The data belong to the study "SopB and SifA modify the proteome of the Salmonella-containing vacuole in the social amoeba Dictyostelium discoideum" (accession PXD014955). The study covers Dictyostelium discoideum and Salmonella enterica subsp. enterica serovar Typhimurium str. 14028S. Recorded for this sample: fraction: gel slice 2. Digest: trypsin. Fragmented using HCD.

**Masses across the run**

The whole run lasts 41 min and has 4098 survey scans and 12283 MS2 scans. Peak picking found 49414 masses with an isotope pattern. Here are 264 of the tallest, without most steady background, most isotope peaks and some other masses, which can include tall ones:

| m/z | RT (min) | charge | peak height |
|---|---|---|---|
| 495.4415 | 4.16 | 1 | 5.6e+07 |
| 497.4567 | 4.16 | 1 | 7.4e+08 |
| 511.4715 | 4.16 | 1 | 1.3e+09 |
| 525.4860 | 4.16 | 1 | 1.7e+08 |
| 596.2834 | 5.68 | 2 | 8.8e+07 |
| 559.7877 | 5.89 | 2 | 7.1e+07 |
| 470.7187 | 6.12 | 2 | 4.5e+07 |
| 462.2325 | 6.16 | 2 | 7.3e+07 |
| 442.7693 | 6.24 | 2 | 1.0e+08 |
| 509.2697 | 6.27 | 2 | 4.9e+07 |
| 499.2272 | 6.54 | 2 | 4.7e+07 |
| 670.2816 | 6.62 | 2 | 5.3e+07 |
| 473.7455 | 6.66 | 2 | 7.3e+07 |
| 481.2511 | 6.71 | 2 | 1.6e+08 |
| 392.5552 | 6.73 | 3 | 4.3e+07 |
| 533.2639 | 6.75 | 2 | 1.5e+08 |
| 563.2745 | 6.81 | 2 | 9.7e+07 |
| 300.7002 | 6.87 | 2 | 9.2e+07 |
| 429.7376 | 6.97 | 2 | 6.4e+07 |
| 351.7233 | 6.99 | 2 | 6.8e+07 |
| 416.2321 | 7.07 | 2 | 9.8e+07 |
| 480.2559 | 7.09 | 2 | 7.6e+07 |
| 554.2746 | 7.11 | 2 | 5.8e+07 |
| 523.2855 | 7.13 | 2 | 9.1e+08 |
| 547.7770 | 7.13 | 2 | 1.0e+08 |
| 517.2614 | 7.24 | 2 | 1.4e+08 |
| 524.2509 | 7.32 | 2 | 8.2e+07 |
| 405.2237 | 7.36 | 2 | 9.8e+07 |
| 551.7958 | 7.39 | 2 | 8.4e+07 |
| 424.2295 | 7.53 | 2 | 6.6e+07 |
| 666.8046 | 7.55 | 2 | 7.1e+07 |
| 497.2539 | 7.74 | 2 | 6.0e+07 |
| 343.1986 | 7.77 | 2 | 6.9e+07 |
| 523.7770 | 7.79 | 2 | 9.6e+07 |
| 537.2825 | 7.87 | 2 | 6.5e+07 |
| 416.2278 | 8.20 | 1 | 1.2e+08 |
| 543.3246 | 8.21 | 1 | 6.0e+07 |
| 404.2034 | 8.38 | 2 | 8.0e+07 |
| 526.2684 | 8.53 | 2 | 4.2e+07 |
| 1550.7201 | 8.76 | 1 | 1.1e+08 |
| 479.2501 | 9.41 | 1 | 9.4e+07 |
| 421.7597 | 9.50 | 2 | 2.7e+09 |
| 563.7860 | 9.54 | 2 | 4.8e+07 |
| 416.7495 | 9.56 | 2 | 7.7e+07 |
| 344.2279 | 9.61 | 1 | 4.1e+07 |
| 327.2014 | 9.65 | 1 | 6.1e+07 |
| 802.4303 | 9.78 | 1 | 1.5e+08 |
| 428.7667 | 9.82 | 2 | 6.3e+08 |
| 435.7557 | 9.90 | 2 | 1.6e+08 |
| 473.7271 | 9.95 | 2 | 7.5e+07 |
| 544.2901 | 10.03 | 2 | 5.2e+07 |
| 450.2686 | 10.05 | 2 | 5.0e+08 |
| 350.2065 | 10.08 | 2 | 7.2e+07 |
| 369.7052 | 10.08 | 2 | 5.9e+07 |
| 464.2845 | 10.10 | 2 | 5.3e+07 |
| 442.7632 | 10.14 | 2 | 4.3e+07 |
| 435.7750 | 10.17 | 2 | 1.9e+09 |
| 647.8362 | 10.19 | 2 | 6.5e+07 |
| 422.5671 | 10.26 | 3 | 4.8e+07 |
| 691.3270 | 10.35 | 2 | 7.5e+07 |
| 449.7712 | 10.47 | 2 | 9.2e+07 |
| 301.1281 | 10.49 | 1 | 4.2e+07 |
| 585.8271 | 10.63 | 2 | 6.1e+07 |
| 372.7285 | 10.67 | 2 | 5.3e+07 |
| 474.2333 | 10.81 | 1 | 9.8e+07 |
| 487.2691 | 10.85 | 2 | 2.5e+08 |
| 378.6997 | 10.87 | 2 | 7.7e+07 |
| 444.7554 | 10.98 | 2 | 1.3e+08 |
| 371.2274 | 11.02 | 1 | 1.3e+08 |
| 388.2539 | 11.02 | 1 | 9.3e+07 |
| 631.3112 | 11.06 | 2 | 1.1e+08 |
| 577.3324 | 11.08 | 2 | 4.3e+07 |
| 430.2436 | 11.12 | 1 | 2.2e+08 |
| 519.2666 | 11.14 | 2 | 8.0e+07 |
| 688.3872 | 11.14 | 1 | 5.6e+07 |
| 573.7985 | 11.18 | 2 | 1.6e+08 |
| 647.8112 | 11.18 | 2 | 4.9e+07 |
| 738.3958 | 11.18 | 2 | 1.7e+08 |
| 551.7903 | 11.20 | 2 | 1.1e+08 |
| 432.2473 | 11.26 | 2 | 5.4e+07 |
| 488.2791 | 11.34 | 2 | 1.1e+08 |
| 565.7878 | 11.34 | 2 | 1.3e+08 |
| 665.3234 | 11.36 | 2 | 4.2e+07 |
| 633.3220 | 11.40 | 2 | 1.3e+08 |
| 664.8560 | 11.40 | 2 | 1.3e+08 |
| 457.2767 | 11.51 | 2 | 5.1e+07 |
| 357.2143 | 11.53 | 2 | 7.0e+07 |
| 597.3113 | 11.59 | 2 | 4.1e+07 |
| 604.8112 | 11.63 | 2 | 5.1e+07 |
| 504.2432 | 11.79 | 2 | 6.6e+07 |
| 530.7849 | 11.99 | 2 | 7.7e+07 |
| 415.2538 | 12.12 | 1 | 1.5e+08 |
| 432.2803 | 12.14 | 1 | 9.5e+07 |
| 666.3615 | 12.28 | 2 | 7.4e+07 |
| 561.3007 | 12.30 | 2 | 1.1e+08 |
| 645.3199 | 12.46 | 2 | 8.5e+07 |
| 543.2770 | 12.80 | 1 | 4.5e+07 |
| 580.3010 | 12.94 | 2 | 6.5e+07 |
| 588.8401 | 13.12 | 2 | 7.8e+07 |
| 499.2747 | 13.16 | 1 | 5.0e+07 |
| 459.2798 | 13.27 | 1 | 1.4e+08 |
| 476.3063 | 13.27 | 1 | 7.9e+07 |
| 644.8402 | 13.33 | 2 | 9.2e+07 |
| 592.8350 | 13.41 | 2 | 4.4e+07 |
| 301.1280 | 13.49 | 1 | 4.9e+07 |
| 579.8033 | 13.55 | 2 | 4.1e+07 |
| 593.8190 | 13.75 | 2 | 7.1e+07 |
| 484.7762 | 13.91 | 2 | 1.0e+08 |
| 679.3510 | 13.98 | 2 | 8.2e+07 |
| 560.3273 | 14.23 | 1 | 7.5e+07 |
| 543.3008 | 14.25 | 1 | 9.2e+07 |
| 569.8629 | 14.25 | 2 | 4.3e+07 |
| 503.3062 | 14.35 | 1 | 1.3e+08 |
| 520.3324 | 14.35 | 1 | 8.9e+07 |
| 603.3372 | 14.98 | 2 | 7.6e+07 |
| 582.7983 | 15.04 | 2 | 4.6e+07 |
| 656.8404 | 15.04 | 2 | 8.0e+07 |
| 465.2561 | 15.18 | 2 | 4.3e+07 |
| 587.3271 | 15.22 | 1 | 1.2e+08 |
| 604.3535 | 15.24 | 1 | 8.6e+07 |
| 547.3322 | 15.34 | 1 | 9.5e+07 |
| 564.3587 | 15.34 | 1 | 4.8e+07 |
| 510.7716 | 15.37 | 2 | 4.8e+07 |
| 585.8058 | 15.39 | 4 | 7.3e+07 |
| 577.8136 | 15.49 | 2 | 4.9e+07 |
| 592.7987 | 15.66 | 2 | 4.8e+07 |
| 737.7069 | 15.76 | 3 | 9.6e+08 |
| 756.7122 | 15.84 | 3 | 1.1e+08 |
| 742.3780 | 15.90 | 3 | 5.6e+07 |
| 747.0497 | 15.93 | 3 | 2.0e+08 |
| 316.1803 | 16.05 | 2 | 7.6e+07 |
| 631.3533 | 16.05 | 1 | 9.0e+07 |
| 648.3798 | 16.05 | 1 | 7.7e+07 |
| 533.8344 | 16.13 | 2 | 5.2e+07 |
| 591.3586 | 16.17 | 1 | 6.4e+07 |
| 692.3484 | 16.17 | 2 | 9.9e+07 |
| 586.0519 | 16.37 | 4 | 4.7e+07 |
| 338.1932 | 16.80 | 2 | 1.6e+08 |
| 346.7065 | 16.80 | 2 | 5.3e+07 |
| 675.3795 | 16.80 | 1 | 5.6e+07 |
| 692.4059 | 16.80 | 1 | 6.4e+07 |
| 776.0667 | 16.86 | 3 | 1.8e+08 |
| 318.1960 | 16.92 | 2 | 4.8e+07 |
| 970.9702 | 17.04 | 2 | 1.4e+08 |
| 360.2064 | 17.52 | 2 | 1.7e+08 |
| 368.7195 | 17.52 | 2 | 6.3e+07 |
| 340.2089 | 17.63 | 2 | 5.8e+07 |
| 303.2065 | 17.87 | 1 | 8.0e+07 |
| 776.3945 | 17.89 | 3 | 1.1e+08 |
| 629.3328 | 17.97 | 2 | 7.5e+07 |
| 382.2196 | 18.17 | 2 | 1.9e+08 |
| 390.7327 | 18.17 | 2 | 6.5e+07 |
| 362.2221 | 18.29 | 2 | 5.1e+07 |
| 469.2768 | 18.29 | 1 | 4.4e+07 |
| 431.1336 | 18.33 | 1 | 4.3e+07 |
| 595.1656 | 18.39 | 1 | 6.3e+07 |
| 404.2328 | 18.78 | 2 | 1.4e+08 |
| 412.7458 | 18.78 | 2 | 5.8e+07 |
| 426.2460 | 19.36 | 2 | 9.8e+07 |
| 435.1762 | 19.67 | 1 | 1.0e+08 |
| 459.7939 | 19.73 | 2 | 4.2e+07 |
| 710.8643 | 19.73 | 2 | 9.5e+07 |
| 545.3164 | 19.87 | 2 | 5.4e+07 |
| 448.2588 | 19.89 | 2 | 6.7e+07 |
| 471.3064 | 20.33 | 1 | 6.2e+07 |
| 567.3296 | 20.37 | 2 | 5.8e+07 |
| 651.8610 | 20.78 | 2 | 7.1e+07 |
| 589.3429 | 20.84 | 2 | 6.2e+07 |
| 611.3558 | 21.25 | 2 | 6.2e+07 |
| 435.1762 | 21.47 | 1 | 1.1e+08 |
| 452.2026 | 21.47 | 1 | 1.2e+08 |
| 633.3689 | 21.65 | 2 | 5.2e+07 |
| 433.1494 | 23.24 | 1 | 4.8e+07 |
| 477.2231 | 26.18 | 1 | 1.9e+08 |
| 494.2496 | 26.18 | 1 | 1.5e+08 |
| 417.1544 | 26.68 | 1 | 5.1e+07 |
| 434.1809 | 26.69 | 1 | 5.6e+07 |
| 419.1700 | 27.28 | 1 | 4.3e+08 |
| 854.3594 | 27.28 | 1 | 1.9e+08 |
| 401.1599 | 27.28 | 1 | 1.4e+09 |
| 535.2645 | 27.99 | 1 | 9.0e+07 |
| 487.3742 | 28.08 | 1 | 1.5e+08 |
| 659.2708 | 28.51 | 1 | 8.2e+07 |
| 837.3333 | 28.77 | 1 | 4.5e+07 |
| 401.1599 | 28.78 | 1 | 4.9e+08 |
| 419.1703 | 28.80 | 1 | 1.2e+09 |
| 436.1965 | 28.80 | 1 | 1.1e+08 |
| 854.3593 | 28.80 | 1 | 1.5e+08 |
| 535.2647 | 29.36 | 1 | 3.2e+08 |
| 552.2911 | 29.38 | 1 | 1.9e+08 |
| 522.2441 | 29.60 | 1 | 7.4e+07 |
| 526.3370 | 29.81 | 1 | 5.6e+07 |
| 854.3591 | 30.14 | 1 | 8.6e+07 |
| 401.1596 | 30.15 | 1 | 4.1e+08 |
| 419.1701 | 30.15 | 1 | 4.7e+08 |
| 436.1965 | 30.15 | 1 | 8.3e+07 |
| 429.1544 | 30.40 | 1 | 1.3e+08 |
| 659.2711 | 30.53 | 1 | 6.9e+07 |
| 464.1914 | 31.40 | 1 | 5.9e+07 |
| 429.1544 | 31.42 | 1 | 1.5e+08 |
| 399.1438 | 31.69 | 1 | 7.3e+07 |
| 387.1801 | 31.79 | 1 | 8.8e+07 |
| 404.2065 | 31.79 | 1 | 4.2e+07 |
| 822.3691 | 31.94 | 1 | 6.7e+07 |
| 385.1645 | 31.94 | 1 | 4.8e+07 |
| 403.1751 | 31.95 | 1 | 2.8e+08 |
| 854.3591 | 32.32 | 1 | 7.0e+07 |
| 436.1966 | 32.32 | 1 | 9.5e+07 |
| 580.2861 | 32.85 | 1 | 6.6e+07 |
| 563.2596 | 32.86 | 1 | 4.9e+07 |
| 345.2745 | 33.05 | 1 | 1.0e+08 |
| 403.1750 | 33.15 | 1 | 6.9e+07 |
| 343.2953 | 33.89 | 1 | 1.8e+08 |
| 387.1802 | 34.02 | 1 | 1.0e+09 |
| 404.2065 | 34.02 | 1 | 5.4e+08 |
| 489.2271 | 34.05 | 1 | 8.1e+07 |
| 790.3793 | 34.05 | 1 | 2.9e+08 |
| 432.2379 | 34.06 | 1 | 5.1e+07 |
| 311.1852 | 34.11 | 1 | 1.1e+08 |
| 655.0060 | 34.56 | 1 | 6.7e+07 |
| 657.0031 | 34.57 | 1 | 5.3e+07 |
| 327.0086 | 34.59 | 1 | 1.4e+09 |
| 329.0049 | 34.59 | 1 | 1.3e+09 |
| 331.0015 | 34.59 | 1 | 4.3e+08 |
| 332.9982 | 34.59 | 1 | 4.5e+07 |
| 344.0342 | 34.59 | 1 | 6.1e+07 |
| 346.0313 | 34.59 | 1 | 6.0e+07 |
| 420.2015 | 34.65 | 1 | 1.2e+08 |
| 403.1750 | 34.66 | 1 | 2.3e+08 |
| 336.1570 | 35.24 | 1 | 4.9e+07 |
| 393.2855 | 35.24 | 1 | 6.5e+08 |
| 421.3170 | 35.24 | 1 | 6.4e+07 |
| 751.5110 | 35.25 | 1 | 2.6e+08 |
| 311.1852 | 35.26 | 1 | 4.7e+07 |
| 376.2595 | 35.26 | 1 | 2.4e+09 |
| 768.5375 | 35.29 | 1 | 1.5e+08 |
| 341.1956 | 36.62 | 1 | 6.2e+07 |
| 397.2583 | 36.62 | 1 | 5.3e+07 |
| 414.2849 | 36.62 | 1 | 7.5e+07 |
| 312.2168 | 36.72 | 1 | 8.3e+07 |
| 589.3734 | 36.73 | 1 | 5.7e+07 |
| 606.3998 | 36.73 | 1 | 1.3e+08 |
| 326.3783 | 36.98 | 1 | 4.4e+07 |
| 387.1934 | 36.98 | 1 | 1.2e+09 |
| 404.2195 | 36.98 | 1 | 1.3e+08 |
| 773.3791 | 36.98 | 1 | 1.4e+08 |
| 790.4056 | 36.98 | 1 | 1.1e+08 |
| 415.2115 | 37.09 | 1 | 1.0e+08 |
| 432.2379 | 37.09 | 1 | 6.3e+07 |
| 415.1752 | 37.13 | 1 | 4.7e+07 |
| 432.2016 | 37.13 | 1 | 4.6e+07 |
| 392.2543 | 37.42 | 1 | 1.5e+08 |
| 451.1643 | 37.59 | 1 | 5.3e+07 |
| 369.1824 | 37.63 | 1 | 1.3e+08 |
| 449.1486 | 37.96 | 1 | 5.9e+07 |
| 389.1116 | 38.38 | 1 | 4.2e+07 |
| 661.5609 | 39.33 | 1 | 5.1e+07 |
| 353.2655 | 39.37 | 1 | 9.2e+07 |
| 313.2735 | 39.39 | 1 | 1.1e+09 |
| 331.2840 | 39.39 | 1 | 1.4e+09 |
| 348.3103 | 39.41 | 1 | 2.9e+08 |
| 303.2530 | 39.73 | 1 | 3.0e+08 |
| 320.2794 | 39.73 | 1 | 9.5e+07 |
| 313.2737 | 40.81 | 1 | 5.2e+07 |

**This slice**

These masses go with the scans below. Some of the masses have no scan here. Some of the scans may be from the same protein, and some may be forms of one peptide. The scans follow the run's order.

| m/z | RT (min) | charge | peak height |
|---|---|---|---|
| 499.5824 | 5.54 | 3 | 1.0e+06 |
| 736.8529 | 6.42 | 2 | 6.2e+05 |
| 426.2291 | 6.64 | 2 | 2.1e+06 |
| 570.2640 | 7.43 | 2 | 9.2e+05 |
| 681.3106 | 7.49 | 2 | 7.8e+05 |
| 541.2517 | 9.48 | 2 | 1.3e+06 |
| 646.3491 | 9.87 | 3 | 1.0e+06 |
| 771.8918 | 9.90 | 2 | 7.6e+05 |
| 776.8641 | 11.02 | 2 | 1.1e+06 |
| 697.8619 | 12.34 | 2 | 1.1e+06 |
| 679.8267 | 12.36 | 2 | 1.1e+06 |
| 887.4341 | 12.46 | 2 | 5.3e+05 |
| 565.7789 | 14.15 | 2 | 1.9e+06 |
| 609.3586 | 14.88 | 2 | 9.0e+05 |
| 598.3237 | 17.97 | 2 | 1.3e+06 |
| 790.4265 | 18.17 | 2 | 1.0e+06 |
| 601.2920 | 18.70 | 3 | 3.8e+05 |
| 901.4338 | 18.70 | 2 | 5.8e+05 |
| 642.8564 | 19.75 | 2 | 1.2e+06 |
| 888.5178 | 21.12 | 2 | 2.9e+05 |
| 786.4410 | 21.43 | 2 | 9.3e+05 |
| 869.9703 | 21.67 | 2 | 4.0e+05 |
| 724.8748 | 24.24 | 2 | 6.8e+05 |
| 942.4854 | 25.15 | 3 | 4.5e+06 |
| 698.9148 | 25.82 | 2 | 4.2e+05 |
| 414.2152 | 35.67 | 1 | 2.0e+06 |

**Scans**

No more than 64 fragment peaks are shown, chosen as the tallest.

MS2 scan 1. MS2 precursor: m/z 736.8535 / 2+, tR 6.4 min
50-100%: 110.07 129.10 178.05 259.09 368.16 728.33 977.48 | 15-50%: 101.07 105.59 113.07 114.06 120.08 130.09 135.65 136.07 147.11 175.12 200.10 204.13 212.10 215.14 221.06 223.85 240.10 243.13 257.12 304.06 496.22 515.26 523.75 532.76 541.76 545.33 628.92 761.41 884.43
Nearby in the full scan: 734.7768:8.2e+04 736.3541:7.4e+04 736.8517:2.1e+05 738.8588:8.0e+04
Fragment assignments:
147.11	y1 +K
545.33	y4 +RLE
761.41	y6 +TD
977.48	y8 +SE
240.10	b2 +[Gln->pyro-Glu]-QQ
368.16	b3 +Q
496.22	b4 +Q
129.10	y1-18
130.09	y1-17
212.10	a2
728.33	prec-17(2+)
101.07	Imm-Q
Rank 1: [Gln->pyro-Glu]-QQQQSETDRLEK
Conf.: moderate

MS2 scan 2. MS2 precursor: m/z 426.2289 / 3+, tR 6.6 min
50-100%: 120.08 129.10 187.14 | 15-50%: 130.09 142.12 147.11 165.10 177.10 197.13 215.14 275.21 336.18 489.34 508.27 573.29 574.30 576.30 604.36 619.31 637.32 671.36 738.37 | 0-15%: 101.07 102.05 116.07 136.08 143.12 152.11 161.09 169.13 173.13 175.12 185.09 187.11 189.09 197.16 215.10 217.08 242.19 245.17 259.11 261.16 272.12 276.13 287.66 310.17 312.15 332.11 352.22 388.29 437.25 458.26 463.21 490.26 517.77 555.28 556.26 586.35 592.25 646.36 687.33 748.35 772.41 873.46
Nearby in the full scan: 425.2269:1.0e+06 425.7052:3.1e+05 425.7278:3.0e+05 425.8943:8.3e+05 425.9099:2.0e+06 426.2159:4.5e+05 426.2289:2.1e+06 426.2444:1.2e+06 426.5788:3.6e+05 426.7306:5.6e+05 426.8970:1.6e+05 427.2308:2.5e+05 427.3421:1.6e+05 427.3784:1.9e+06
Fragment assignments:
175.12	y1 +R
437.25	y3 +YV
574.30	y4 +H
287.66	y4(2+)
671.36	y5 +P
336.18	y5(2+)
772.41	y6 +T
873.46	y7 +T
215.14	b2 +TI
197.13	b2-18
187.14	a2
136.08	Imm-Y
Rank 1: TISTTTPHYVR as its M+1 isotope
Conf.: very strong

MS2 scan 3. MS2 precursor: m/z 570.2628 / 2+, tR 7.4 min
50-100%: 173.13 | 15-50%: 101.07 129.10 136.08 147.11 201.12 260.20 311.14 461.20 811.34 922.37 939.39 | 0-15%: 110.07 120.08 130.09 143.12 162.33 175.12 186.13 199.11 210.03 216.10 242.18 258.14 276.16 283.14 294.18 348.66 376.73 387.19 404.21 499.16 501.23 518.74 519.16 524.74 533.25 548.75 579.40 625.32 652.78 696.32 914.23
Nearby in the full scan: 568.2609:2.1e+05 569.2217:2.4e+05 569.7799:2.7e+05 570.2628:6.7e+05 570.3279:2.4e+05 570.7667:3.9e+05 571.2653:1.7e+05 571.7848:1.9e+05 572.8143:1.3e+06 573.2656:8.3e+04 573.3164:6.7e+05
Fragment assignments:
147.11	y1 +K
276.16	y2 +E
404.21	y3 +Q
533.25	y4 +E
696.32	y5 +Y
348.66	y5(2+)
811.34	y6 +D
201.12	b2 +SL
129.10	y1-18
130.09	y1-17
258.14	y2-18
387.19	y3-17
922.37	y7-17
461.20	y7-18(2+)
173.13	a2
101.07	Imm-Q
136.08	Imm-Y
Rank 1: SLQDYEQEK
Conf.: very strong

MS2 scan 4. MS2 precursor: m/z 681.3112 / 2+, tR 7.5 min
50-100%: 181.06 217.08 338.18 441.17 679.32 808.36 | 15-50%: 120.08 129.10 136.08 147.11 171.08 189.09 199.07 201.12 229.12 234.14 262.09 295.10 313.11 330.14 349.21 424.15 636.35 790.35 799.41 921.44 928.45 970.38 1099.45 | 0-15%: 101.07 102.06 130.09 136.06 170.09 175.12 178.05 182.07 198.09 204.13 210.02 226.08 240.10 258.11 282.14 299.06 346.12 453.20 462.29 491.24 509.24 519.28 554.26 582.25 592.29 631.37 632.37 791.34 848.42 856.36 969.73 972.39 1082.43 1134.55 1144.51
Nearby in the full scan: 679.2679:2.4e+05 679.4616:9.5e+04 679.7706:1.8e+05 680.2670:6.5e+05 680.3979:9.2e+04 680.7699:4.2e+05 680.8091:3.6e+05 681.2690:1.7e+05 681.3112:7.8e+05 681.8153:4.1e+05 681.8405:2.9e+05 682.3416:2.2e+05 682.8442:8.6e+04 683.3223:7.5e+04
Fragment assignments:
147.11	y1 +K
234.14	y2 +S
491.24	y4 +EQ
592.29	y5 +T
679.32	y6 +S
808.36	y7 +E
921.44	y8 +L
199.07	b2 +[Gln->pyro-Glu]-QS
313.11	b3 +N
441.17	b4 +Q
554.26	b5 +L
129.10	y1-18
130.09	y1-17
790.35	y7-18
791.34	y7-17
181.06	b2-18
295.10	b3-18
424.15	b4-17
171.08	a2
330.14	int(SNQ)
101.07	Imm-Q
102.06	Imm-E
Rank 1: [Gln->pyro-Glu]-QSNQLESTEQSK
Conf.: very strong

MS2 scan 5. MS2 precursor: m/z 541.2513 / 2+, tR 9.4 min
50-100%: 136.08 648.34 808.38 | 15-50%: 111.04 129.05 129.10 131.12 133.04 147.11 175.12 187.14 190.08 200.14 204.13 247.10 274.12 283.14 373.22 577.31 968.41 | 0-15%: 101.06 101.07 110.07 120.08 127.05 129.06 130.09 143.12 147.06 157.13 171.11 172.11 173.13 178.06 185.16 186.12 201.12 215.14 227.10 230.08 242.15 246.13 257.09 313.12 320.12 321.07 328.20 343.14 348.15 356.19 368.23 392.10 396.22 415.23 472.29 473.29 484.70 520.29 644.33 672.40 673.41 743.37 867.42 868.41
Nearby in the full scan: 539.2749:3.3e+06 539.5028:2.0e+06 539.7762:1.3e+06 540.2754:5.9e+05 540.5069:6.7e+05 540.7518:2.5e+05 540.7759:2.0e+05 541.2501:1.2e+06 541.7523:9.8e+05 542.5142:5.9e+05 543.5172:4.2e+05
Fragment assignments:
175.12	y1 +R
373.22	y3 +PT
520.29	y4 +F
577.31	y5 +G
648.34	y6 +A
808.38	y7 +C[Carbamidomethyl]
968.41	y8 +C[Carbamidomethyl]
484.70	y8(2+)
274.12	b2 +IC[Carbamidomethyl]
356.19	y3-17
246.13	a2
392.10	int(C[Carbamidomethyl]C[Carbamidomethyl]A)
120.08	Imm-F
133.04	Imm-C(cam)
Rank 1: IC[Carbamidomethyl]C[Carbamidomethyl]AGFPTR
Conf.: very strong

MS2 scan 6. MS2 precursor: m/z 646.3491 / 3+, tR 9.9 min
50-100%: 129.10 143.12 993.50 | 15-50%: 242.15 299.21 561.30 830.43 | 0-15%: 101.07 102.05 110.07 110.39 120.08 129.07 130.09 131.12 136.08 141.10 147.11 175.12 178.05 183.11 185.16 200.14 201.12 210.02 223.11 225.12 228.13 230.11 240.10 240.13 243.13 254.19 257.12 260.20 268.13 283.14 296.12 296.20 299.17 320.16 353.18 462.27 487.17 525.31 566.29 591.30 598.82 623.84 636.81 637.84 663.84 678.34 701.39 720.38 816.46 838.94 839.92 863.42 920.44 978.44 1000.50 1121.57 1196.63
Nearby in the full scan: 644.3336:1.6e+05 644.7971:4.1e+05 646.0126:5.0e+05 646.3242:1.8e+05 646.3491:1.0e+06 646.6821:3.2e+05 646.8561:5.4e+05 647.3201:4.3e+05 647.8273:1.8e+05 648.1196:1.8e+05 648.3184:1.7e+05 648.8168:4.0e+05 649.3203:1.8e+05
Fragment assignments:
147.11	y1 +K
260.20	y2 +L
525.31	y4 +HQ
1196.63	y10
598.82	y10(2+)
242.15	b2 +LQ
129.10	y1-18
130.09	y1-17
838.94	y14-18(2+)
225.12	b2-17
353.18	b3-17
101.07	Imm-Q
102.05	Imm-E
110.07	Imm-H
Rank 1: LQQQLETSNQQLHQLK as its M+1 isotope
Conf.: strong

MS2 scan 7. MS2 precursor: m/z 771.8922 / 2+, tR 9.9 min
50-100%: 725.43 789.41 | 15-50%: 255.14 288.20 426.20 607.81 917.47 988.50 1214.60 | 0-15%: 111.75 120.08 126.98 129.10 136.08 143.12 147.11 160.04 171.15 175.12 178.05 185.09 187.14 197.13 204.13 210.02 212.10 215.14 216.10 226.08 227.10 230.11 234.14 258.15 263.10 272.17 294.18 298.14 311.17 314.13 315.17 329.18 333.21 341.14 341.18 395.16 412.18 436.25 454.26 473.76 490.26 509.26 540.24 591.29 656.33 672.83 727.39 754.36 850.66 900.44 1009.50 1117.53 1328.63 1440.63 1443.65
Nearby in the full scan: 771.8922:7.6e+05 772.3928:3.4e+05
Fragment assignments:
175.12	y1 +R
288.20	y2 +L
490.26	y4 +SD
789.41	y7 +PTT
917.47	y8 +Q
988.50	y9 +A
1117.53	y10 +E
1214.60	y11 +P
607.81	y11(2+)
1328.63	y12 +N
215.14	b2 +LT
329.18	b3 +N
754.36	b7
900.44	y8-17
197.13	b2-18
311.17	b3-18
187.14	a2
212.10	int(NP)
216.10	int(TN)
227.10	int(PE)
298.14	int(PEA)
341.14	int(NPE)
412.18	int(NPEA)
426.20	int(PEAQ)
Rank 1: LTNPEAQPTTSDLR
Conf.: very strong

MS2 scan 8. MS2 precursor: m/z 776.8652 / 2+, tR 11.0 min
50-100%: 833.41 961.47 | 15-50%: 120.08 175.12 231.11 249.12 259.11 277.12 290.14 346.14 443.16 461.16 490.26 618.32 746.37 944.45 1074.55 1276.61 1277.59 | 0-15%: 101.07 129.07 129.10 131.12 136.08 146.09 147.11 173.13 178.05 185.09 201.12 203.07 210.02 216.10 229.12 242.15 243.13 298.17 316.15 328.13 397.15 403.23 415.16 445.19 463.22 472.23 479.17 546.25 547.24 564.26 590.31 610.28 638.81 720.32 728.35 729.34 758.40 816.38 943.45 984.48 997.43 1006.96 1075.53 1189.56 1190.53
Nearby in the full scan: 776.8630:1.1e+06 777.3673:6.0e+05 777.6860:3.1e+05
Fragment assignments:
175.12	y1 +R
290.14	y2 +D
403.23	y3 +I
490.26	y4 +S
618.32	y5 +Q
746.37	y6 +Q
833.41	y7 +S
961.47	y8 +Q
1074.55	y9 +L
1276.61	y11 +SD
638.81	y11(2+)
277.12	b2 +EF
479.17	b4 +SD
720.32	b6 +LQ
729.34	y6-17
816.38	y7-17
943.45	y8-18
944.45	y8-17
472.23	y8-18(2+)
259.11	b2-18
346.14	b3-18
461.16	b4-18
249.12	a2
201.12	int(SI)
203.07	int(SD)
216.10	int(QS)
229.12	int(DL)
242.15	int(LQ)
316.15	int(SDL)
101.07	Imm-Q
120.08	Imm-F
Rank 1: EFSDLQSQQSIDR
Conf.: very strong

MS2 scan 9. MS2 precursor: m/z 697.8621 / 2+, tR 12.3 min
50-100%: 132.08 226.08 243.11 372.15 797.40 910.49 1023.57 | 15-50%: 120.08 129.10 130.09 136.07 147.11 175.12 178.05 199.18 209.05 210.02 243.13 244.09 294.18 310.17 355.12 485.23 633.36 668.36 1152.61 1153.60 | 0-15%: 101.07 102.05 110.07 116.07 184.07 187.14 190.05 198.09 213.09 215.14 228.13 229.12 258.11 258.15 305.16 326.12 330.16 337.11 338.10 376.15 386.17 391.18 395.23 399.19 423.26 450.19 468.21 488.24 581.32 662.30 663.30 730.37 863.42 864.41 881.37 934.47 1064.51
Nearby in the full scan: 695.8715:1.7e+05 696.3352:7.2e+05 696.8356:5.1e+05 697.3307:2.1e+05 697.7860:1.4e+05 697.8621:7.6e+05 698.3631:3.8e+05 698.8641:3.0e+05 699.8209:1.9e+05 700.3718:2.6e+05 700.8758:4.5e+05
Fragment assignments:
147.11	y1 +K
310.17	y2 +Y
423.26	y3 +L
668.36	y6 +SSA
797.40	y7 +E
910.49	y8 +I
1023.57	y9 +L
1152.61	y10 +E
243.11	b2 +NQ
372.15	b3 +E
485.23	b4 +L
129.10	y1-18
130.09	y1-17
226.08	b2-17
355.12	b3-17
468.21	b4-17
215.14	int(EL-28)
243.13	int(EL)
258.11	int(QE)
330.16	int(IES)
101.07	Imm-Q
102.05	Imm-E
136.07	Imm-Y
Rank 1: NQELIESSALYK
Conf.: very strong

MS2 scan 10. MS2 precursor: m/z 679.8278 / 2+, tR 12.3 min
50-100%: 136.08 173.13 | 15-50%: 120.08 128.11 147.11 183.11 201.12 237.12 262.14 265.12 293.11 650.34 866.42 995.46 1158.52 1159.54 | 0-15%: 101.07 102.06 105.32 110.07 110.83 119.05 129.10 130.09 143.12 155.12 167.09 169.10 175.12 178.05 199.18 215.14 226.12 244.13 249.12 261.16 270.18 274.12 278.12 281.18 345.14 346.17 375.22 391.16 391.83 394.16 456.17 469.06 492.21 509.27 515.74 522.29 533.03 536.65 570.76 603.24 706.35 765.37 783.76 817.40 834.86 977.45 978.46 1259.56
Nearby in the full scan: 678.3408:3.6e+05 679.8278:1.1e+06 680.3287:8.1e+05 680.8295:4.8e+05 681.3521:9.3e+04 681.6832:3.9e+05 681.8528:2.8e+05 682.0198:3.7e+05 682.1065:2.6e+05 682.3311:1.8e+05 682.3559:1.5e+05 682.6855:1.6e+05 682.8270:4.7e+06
Fragment assignments:
147.11	y1 +K
262.14	y2 +D
375.22	y3 +L
522.29	y4 +F
650.34	y5 +Q
765.37	y6 +D
866.42	y7 +T
995.46	y8 +E
1158.52	y9 +Y
1259.56	y10 +T
201.12	b2 +VT
129.10	y1-18
130.09	y1-17
244.13	y2-18
977.45	y8-18
570.76	y9-18(2+)
183.11	b2-18
346.17	b3-18
173.13	a2
237.12	int(TY-28)
261.16	int(FL)
265.12	int(TY)
293.11	int(YE)
391.16	int(DQF)
394.16	int(TYE)
492.21	int(TDQF)
101.07	Imm-Q
102.06	Imm-E
120.08	Imm-F
136.08	Imm-Y
Rank 1: VTYETDQFLDK
Conf.: very strong

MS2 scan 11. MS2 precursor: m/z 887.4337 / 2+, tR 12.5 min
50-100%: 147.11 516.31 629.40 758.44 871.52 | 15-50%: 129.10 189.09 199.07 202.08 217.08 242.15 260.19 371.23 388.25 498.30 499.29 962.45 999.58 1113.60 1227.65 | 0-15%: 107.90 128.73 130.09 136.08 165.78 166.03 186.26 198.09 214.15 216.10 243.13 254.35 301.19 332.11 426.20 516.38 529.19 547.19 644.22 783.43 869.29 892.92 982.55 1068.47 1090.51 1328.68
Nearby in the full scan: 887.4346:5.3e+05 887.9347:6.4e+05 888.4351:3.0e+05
Fragment assignments:
147.11	y1 +K
260.19	y2 +L
388.25	y3 +Q
516.31	y4 +Q
629.40	y5 +I
758.44	y6 +E
871.52	y7 +L
999.58	y8 +Q
1113.60	y9 +N
1227.65	y10 +N
1328.68	y11 +T
217.08	b2 +DT
332.11	b3 +D
547.19	b5 +NT
129.10	y1-18
130.09	y1-17
371.23	y3-17
498.30	y4-18
499.29	y4-17
982.55	y8-17
199.07	b2-18
529.19	b5-18
644.22	b6-17
189.09	a2
198.09	int(NT-18)
214.15	int(QL-28)
216.10	int(NT)
242.15	int(QL)
243.13	int(LE)
Rank 1: DTDNTNNQLEIQQLK
Conf.: very strong

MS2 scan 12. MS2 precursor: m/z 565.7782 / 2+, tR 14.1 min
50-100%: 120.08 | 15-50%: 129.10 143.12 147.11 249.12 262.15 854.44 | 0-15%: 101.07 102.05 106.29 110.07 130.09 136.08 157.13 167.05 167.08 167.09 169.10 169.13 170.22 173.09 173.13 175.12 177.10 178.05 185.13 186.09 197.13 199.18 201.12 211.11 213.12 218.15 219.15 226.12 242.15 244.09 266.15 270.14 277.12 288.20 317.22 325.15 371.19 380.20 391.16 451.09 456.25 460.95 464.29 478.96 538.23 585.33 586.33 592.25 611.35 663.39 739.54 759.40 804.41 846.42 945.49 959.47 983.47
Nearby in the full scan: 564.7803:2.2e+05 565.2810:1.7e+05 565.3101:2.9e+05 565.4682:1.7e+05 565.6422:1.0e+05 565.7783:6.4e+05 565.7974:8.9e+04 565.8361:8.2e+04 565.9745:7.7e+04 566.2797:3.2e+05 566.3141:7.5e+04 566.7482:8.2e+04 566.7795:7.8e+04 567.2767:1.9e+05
Fragment assignments:
147.11	y1 +K
218.15	y2 +A
317.22	y3 +V
464.29	y4 +F
611.35	y5 +F
854.44	y7 +NE
277.12	b2 +FE
391.16	b3 +N
129.10	y1-18
130.09	y1-17
201.12	y2-17
249.12	a2
244.09	int(EN)
538.23	int(NEFF)
102.05	Imm-E
120.08	Imm-F
219.15	y2 isotope
Rank 1: FENEFFVAK
Conf.: very strong

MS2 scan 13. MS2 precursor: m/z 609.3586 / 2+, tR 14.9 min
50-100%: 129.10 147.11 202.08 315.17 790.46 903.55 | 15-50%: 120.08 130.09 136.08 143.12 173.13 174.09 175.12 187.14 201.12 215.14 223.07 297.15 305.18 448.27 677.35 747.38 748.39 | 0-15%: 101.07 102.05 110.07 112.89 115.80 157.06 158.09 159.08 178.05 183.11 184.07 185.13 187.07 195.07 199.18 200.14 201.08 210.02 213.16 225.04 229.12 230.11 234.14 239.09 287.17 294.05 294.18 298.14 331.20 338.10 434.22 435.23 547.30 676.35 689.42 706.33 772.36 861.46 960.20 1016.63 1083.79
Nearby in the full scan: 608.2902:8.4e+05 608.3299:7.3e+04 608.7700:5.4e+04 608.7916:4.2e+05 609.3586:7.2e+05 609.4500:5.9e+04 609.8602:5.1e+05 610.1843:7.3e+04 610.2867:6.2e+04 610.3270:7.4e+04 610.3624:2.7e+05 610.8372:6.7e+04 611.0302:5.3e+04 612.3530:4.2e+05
Fragment assignments:
147.11	y1 +K
448.27	y4 +TTV
689.42	y6 +QL
790.46	y7 +T
903.55	y8 +I
1016.63	y9 +L
202.08	b2 +NS
315.17	b3 +L
129.10	y1-18
130.09	y1-17
184.07	b2-18
297.15	b3-18
298.14	b3-17
174.09	a2
287.17	a3
173.13	int(SL-28)
183.11	int(SL-18)
187.14	int(IT-28)
201.12	int(SL)
215.14	int(IT)
230.11	int(TQ)
101.07	Imm-Q
Rank 1: NSLITQLTTVK
Conf.: strong

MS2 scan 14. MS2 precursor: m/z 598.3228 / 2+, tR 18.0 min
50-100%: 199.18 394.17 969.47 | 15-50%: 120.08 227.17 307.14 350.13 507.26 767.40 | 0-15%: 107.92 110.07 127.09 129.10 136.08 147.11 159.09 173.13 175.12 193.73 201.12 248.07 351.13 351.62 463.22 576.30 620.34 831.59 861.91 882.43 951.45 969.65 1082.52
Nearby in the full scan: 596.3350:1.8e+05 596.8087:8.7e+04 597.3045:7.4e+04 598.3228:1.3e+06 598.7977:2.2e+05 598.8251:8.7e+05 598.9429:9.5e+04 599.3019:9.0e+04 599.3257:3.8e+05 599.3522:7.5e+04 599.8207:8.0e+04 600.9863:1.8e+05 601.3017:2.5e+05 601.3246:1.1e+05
Fragment assignments:
147.11	y1 +K
307.14	y2 +C[Carbamidomethyl]
394.17	y3 +S
507.26	y4 +L
620.34	y5 +L
767.40	y6 +F
882.43	y7 +D
969.47	y8 +S
227.17	b2 +LL
576.30	b5 +SDF
129.10	y1-18
951.45	y8-18
199.18	a2
173.13	int(LS-28)
201.12	int(LS)
248.07	int(SC[Carbamidomethyl])
350.13	int(SDF)
463.22	int(LSDF)
120.08	Imm-F
Rank 1: LLSDFLLSC[Carbamidomethyl]K
Conf.: very strong

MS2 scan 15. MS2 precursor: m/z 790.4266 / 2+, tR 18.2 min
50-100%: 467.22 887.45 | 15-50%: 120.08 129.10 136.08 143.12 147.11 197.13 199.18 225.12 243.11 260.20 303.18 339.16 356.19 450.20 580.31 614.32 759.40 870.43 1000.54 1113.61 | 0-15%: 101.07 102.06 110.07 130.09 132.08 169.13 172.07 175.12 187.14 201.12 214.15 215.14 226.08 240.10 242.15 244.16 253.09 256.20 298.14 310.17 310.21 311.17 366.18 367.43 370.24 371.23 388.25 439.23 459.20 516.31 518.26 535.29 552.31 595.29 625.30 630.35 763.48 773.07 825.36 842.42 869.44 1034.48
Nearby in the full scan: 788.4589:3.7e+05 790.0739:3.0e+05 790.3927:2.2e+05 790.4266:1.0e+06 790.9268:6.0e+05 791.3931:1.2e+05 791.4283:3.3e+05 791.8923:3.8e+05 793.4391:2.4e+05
Fragment assignments:
147.11	y1 +K
260.20	y2 +L
388.25	y3 +Q
516.31	y4 +Q
630.35	y5 +N
759.40	y6 +E
887.45	y7 +Q
1000.54	y8 +I
1113.61	y9 +L
225.12	b2 +[Gln->pyro-Glu]-QL
339.16	b3 +N
467.22	b4 +Q
580.31	b5 +L
129.10	y1-18
130.09	y1-17
370.24	y3-18
371.23	y3-17
869.44	y7-18
870.43	y7-17
450.20	b4-17
197.13	a2
311.17	a3
439.23	a4
552.31	a5
214.15	int(QL-28)
242.15	int(QL)
243.11	int(NQ)
356.19	int(LNQ)
101.07	Imm-Q
102.06	Imm-E
Rank 1: [Gln->pyro-Glu]-QLNQLIQENQQLK
Conf.: very strong

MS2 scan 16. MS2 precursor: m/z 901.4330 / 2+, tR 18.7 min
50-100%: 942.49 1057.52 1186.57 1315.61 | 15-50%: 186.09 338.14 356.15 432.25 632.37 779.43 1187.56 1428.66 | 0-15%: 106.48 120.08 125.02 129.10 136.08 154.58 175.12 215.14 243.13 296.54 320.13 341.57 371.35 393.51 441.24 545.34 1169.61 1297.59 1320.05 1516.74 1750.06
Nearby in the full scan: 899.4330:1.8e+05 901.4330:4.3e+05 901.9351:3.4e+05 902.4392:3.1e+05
Fragment assignments:
175.12	y1 +R
432.25	y4 +SGI
545.34	y5 +L
632.37	y6 +S
779.43	y7 +F
942.49	y8 +Y
1057.52	y9 +D
1186.57	y10 +E
1315.61	y11 +E
186.09	b2 +AN
1297.59	y11-18
356.15	b4-18
215.14	int(TL)
243.13	int(LE)
120.08	Imm-F
136.08	Imm-Y
Rank 1: ANSTLEEDYFSLSGIR
Conf.: very strong

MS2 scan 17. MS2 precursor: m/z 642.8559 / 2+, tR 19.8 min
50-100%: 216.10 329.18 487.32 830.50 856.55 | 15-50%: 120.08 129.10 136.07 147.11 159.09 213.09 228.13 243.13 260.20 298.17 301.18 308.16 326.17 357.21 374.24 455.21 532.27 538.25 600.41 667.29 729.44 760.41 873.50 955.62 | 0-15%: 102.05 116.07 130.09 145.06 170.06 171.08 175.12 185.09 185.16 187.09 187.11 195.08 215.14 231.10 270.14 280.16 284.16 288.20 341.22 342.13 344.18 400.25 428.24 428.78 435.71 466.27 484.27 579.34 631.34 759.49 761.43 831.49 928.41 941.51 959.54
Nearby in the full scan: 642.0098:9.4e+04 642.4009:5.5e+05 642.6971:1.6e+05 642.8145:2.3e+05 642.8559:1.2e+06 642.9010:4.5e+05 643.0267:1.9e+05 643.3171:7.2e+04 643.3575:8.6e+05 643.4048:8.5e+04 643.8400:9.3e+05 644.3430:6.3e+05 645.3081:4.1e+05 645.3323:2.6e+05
Fragment assignments:
147.11	y1 +K
260.20	y2 +L
374.24	y3 +N
487.32	y4 +I
600.41	y5 +I
729.44	y6 +E
830.50	y7 +T
959.54	y8 +E
213.09	b2 +[Gln->pyro-Glu]-QT
326.17	b3 +I
455.21	b4 +E
129.10	y1-18
130.09	y1-17
357.21	y3-17
941.51	y8-18
195.08	b2-18
308.16	b3-18
538.25	b5-18
667.29	b6-18
185.09	a2
298.17	a3
215.14	int(TI)
228.13	int(IN)
231.10	int(ET)
243.13	int(IE)
341.22	int(IIN)
344.18	int(TIE)
102.05	Imm-E
Rank 1: [Gln->pyro-Glu]-QTIETEIINLK
Conf.: very strong

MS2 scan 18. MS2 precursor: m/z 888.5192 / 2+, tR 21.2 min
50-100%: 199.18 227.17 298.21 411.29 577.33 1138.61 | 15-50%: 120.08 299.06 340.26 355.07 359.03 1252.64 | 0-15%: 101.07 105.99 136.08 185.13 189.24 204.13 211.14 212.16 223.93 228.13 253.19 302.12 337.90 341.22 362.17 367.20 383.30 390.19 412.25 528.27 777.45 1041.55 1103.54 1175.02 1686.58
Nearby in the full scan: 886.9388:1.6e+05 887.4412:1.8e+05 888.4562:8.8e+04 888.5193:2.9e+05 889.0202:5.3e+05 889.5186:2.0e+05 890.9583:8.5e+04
Fragment assignments:
204.13	y2 +GK
367.20	y3 +Y
577.33	y5 +PL
777.45	y7 +SL
1138.61	y10 +PYT
1252.64	y11 +N
227.17	b2 +IL
340.26	b3 +I
411.29	b4 +A
199.18	a2
383.30	a4
185.13	int(IA)
211.14	int(LP)
228.13	int(IN)
298.21	int(LIA)
362.17	int(PYT)
412.25	int(IAIN)
136.08	Imm-Y
Rank 1: ILIAINPYTSLPLYGK
Conf.: very strong

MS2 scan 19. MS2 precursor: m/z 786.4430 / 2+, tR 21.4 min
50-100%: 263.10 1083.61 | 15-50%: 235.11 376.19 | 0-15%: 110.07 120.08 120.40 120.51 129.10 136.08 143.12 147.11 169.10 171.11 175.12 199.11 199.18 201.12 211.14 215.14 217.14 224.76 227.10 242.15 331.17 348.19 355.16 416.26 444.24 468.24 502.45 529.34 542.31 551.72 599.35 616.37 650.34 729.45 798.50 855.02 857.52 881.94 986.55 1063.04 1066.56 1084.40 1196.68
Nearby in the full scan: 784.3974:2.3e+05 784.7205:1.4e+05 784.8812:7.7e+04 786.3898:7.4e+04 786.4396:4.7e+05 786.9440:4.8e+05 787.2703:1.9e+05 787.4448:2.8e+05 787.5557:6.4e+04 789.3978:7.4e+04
Fragment assignments:
175.12	y1 +R
416.26	y3 +LQ
529.34	y4 +I
616.37	y5 +S
729.45	y6 +I
857.52	y7 +Q
986.55	y8 +E
1083.61	y9 +P
542.31	y9(2+)
1196.68	y10 +I
263.10	b2 +DF
376.19	b3 +I
599.35	y5-17
235.11	a2
348.19	a3
199.11	int(PE-28)
201.12	int(IS)
211.14	int(IP)
227.10	int(PE)
242.15	int(QI)
355.16	int(PEQ)
468.24	int(IPEQ)
120.08	Imm-F
Rank 1: DFIIPEQISILQR
Conf.: very strong

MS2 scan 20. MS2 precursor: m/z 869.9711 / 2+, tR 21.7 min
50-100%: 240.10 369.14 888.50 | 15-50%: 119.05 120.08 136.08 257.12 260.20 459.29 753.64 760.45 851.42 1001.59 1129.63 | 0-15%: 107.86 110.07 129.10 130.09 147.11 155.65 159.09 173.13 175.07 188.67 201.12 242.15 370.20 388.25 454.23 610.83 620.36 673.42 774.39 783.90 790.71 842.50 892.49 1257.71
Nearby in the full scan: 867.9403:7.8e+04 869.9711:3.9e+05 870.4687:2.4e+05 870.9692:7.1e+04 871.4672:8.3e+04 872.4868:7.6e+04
Fragment assignments:
147.11	y1 +K
260.20	y2 +L
388.25	y3 +Q
459.29	y4 +A
673.42	y6 +TI
760.45	y7 +S
888.50	y8 +Q
1001.59	y9 +L
1257.71	y11 +QQ
240.10	b2 +[Gln->pyro-Glu]-QQ
369.14	b3 +E
851.42	b7
129.10	y1-18
130.09	y1-17
620.36	y11-18(2+)
242.15	int(IQ)
257.12	int(QQ)
370.20	int(IQQ)
Rank 1: [Gln->pyro-Glu]-QQEIQQLQSTIAQLK
Conf.: very strong

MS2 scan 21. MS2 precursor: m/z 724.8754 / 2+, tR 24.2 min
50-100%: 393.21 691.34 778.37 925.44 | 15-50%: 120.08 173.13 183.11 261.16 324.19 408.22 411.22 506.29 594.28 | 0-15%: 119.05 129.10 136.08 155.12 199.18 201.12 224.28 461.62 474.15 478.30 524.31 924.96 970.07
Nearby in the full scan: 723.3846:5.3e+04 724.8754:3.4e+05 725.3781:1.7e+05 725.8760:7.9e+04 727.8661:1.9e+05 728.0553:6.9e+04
Fragment assignments:
261.16	y3 +GGK
408.22	y4 +F
594.28	y6 +GE
691.34	y7 +P
778.37	y8 +S
925.44	y9 +F
324.19	b3 +[Gln->pyro-Glu]-QVL
411.22	b4 +S
524.31	b5 +L
129.10	y1-18
393.21	b4-18
506.29	b5-18
183.11	a2
173.13	int(LS-28)
201.12	int(LS)
120.08	Imm-F
Rank 1: [Gln->pyro-Glu]-QVLSLFSPGEFGGK
Conf.: very strong

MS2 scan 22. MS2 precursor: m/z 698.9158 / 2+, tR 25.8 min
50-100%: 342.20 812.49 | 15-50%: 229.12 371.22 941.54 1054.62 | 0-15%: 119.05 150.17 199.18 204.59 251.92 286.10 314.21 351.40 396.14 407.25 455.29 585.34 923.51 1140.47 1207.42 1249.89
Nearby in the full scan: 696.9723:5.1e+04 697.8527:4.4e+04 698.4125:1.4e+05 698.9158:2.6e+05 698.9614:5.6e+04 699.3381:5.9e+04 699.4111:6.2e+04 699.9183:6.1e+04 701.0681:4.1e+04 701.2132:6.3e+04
Fragment assignments:
941.54	y8
1054.62	y9 +L
342.20	b3 +LID
455.29	b4 +L
199.18	a2
314.21	a3
229.12	int(ID)
Rank 1: LIDLPVDVVERK as its M+1 isotope
Conf.: moderate

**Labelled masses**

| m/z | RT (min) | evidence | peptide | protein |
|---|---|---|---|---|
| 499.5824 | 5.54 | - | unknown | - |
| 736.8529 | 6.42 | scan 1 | [Gln->pyro-Glu]-QQQQSETDRLEK (uncertain) | myoJ, if the peptide is right |
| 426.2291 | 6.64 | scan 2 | TISTTTPHYVR as its M+1 isotope | myoJ |
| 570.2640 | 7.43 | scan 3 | SLQDYEQEK | myoJ |
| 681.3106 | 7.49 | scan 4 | [Gln->pyro-Glu]-QSNQLESTEQSK | myoJ |
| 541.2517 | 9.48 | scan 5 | IC[Carbamidomethyl]C[Carbamidomethyl]AGFPTR | myoJ |
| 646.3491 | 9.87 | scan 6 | LQQQLETSNQQLHQLK as its M+1 isotope | myoJ |
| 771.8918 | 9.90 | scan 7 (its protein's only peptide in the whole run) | LTNPEAQPTTSDLR | DUF4460 domain-containing protein (Q86K67) (rests on one peptide) |
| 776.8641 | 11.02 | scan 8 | EFSDLQSQQSIDR | myoJ |
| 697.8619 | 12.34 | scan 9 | NQELIESSALYK | myoJ |
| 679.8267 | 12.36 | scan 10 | VTYETDQFLDK | myoJ |
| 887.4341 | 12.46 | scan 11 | DTDNTNNQLEIQQLK | myoJ |
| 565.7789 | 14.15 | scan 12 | FENEFFVAK | myoJ |
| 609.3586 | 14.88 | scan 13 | NSLITQLTTVK | myoJ |
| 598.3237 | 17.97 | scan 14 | LLSDFLLSC[Carbamidomethyl]K | myoJ |
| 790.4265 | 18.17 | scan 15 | [Gln->pyro-Glu]-QLNQLIQENQQLK | myoJ |
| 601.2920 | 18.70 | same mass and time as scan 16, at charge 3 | ANSTLEEDYFSLSGIR | myoJ |
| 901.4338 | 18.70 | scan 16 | ANSTLEEDYFSLSGIR | myoJ |
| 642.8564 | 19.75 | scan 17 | [Gln->pyro-Glu]-QTIETEIINLK | myoJ |
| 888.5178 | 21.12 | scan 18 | ILIAINPYTSLPLYGK | myoJ |
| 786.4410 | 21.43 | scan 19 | DFIIPEQISILQR | myoJ |
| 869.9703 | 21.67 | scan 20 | [Gln->pyro-Glu]-QQEIQQLQSTIAQLK | myoJ |
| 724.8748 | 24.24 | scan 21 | [Gln->pyro-Glu]-QVLSLFSPGEFGGK | myoJ |
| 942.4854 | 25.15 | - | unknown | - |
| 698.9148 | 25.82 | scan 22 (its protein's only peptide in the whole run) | LIDLPVDVVERK as its M+1 isotope (uncertain) | psmD11, if the peptide is right (rests on one peptide) |
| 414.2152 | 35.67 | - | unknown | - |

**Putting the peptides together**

- Scans 2, 3, 4, 5, 6, 8, 9, 10, 11, 12, 13, 14, 15, 16, 17, 18, 19, 20 and 21: 19 peptides of Myosin-J heavy chain (myoJ, P54697). These scans cover residues 117-132, 605-615, 618-630, 693-703, 736-744, 1135-1149, 1151-1166, 1301-1311, 1376-1388, 1447-1455, 1569-1577, 1626-1637, 1661-1676, 1684-1708, 1755-1769, 1844-1853, 2159-2172 and 2228-2238 of its 2245 residues. Scan 1 may belong here too.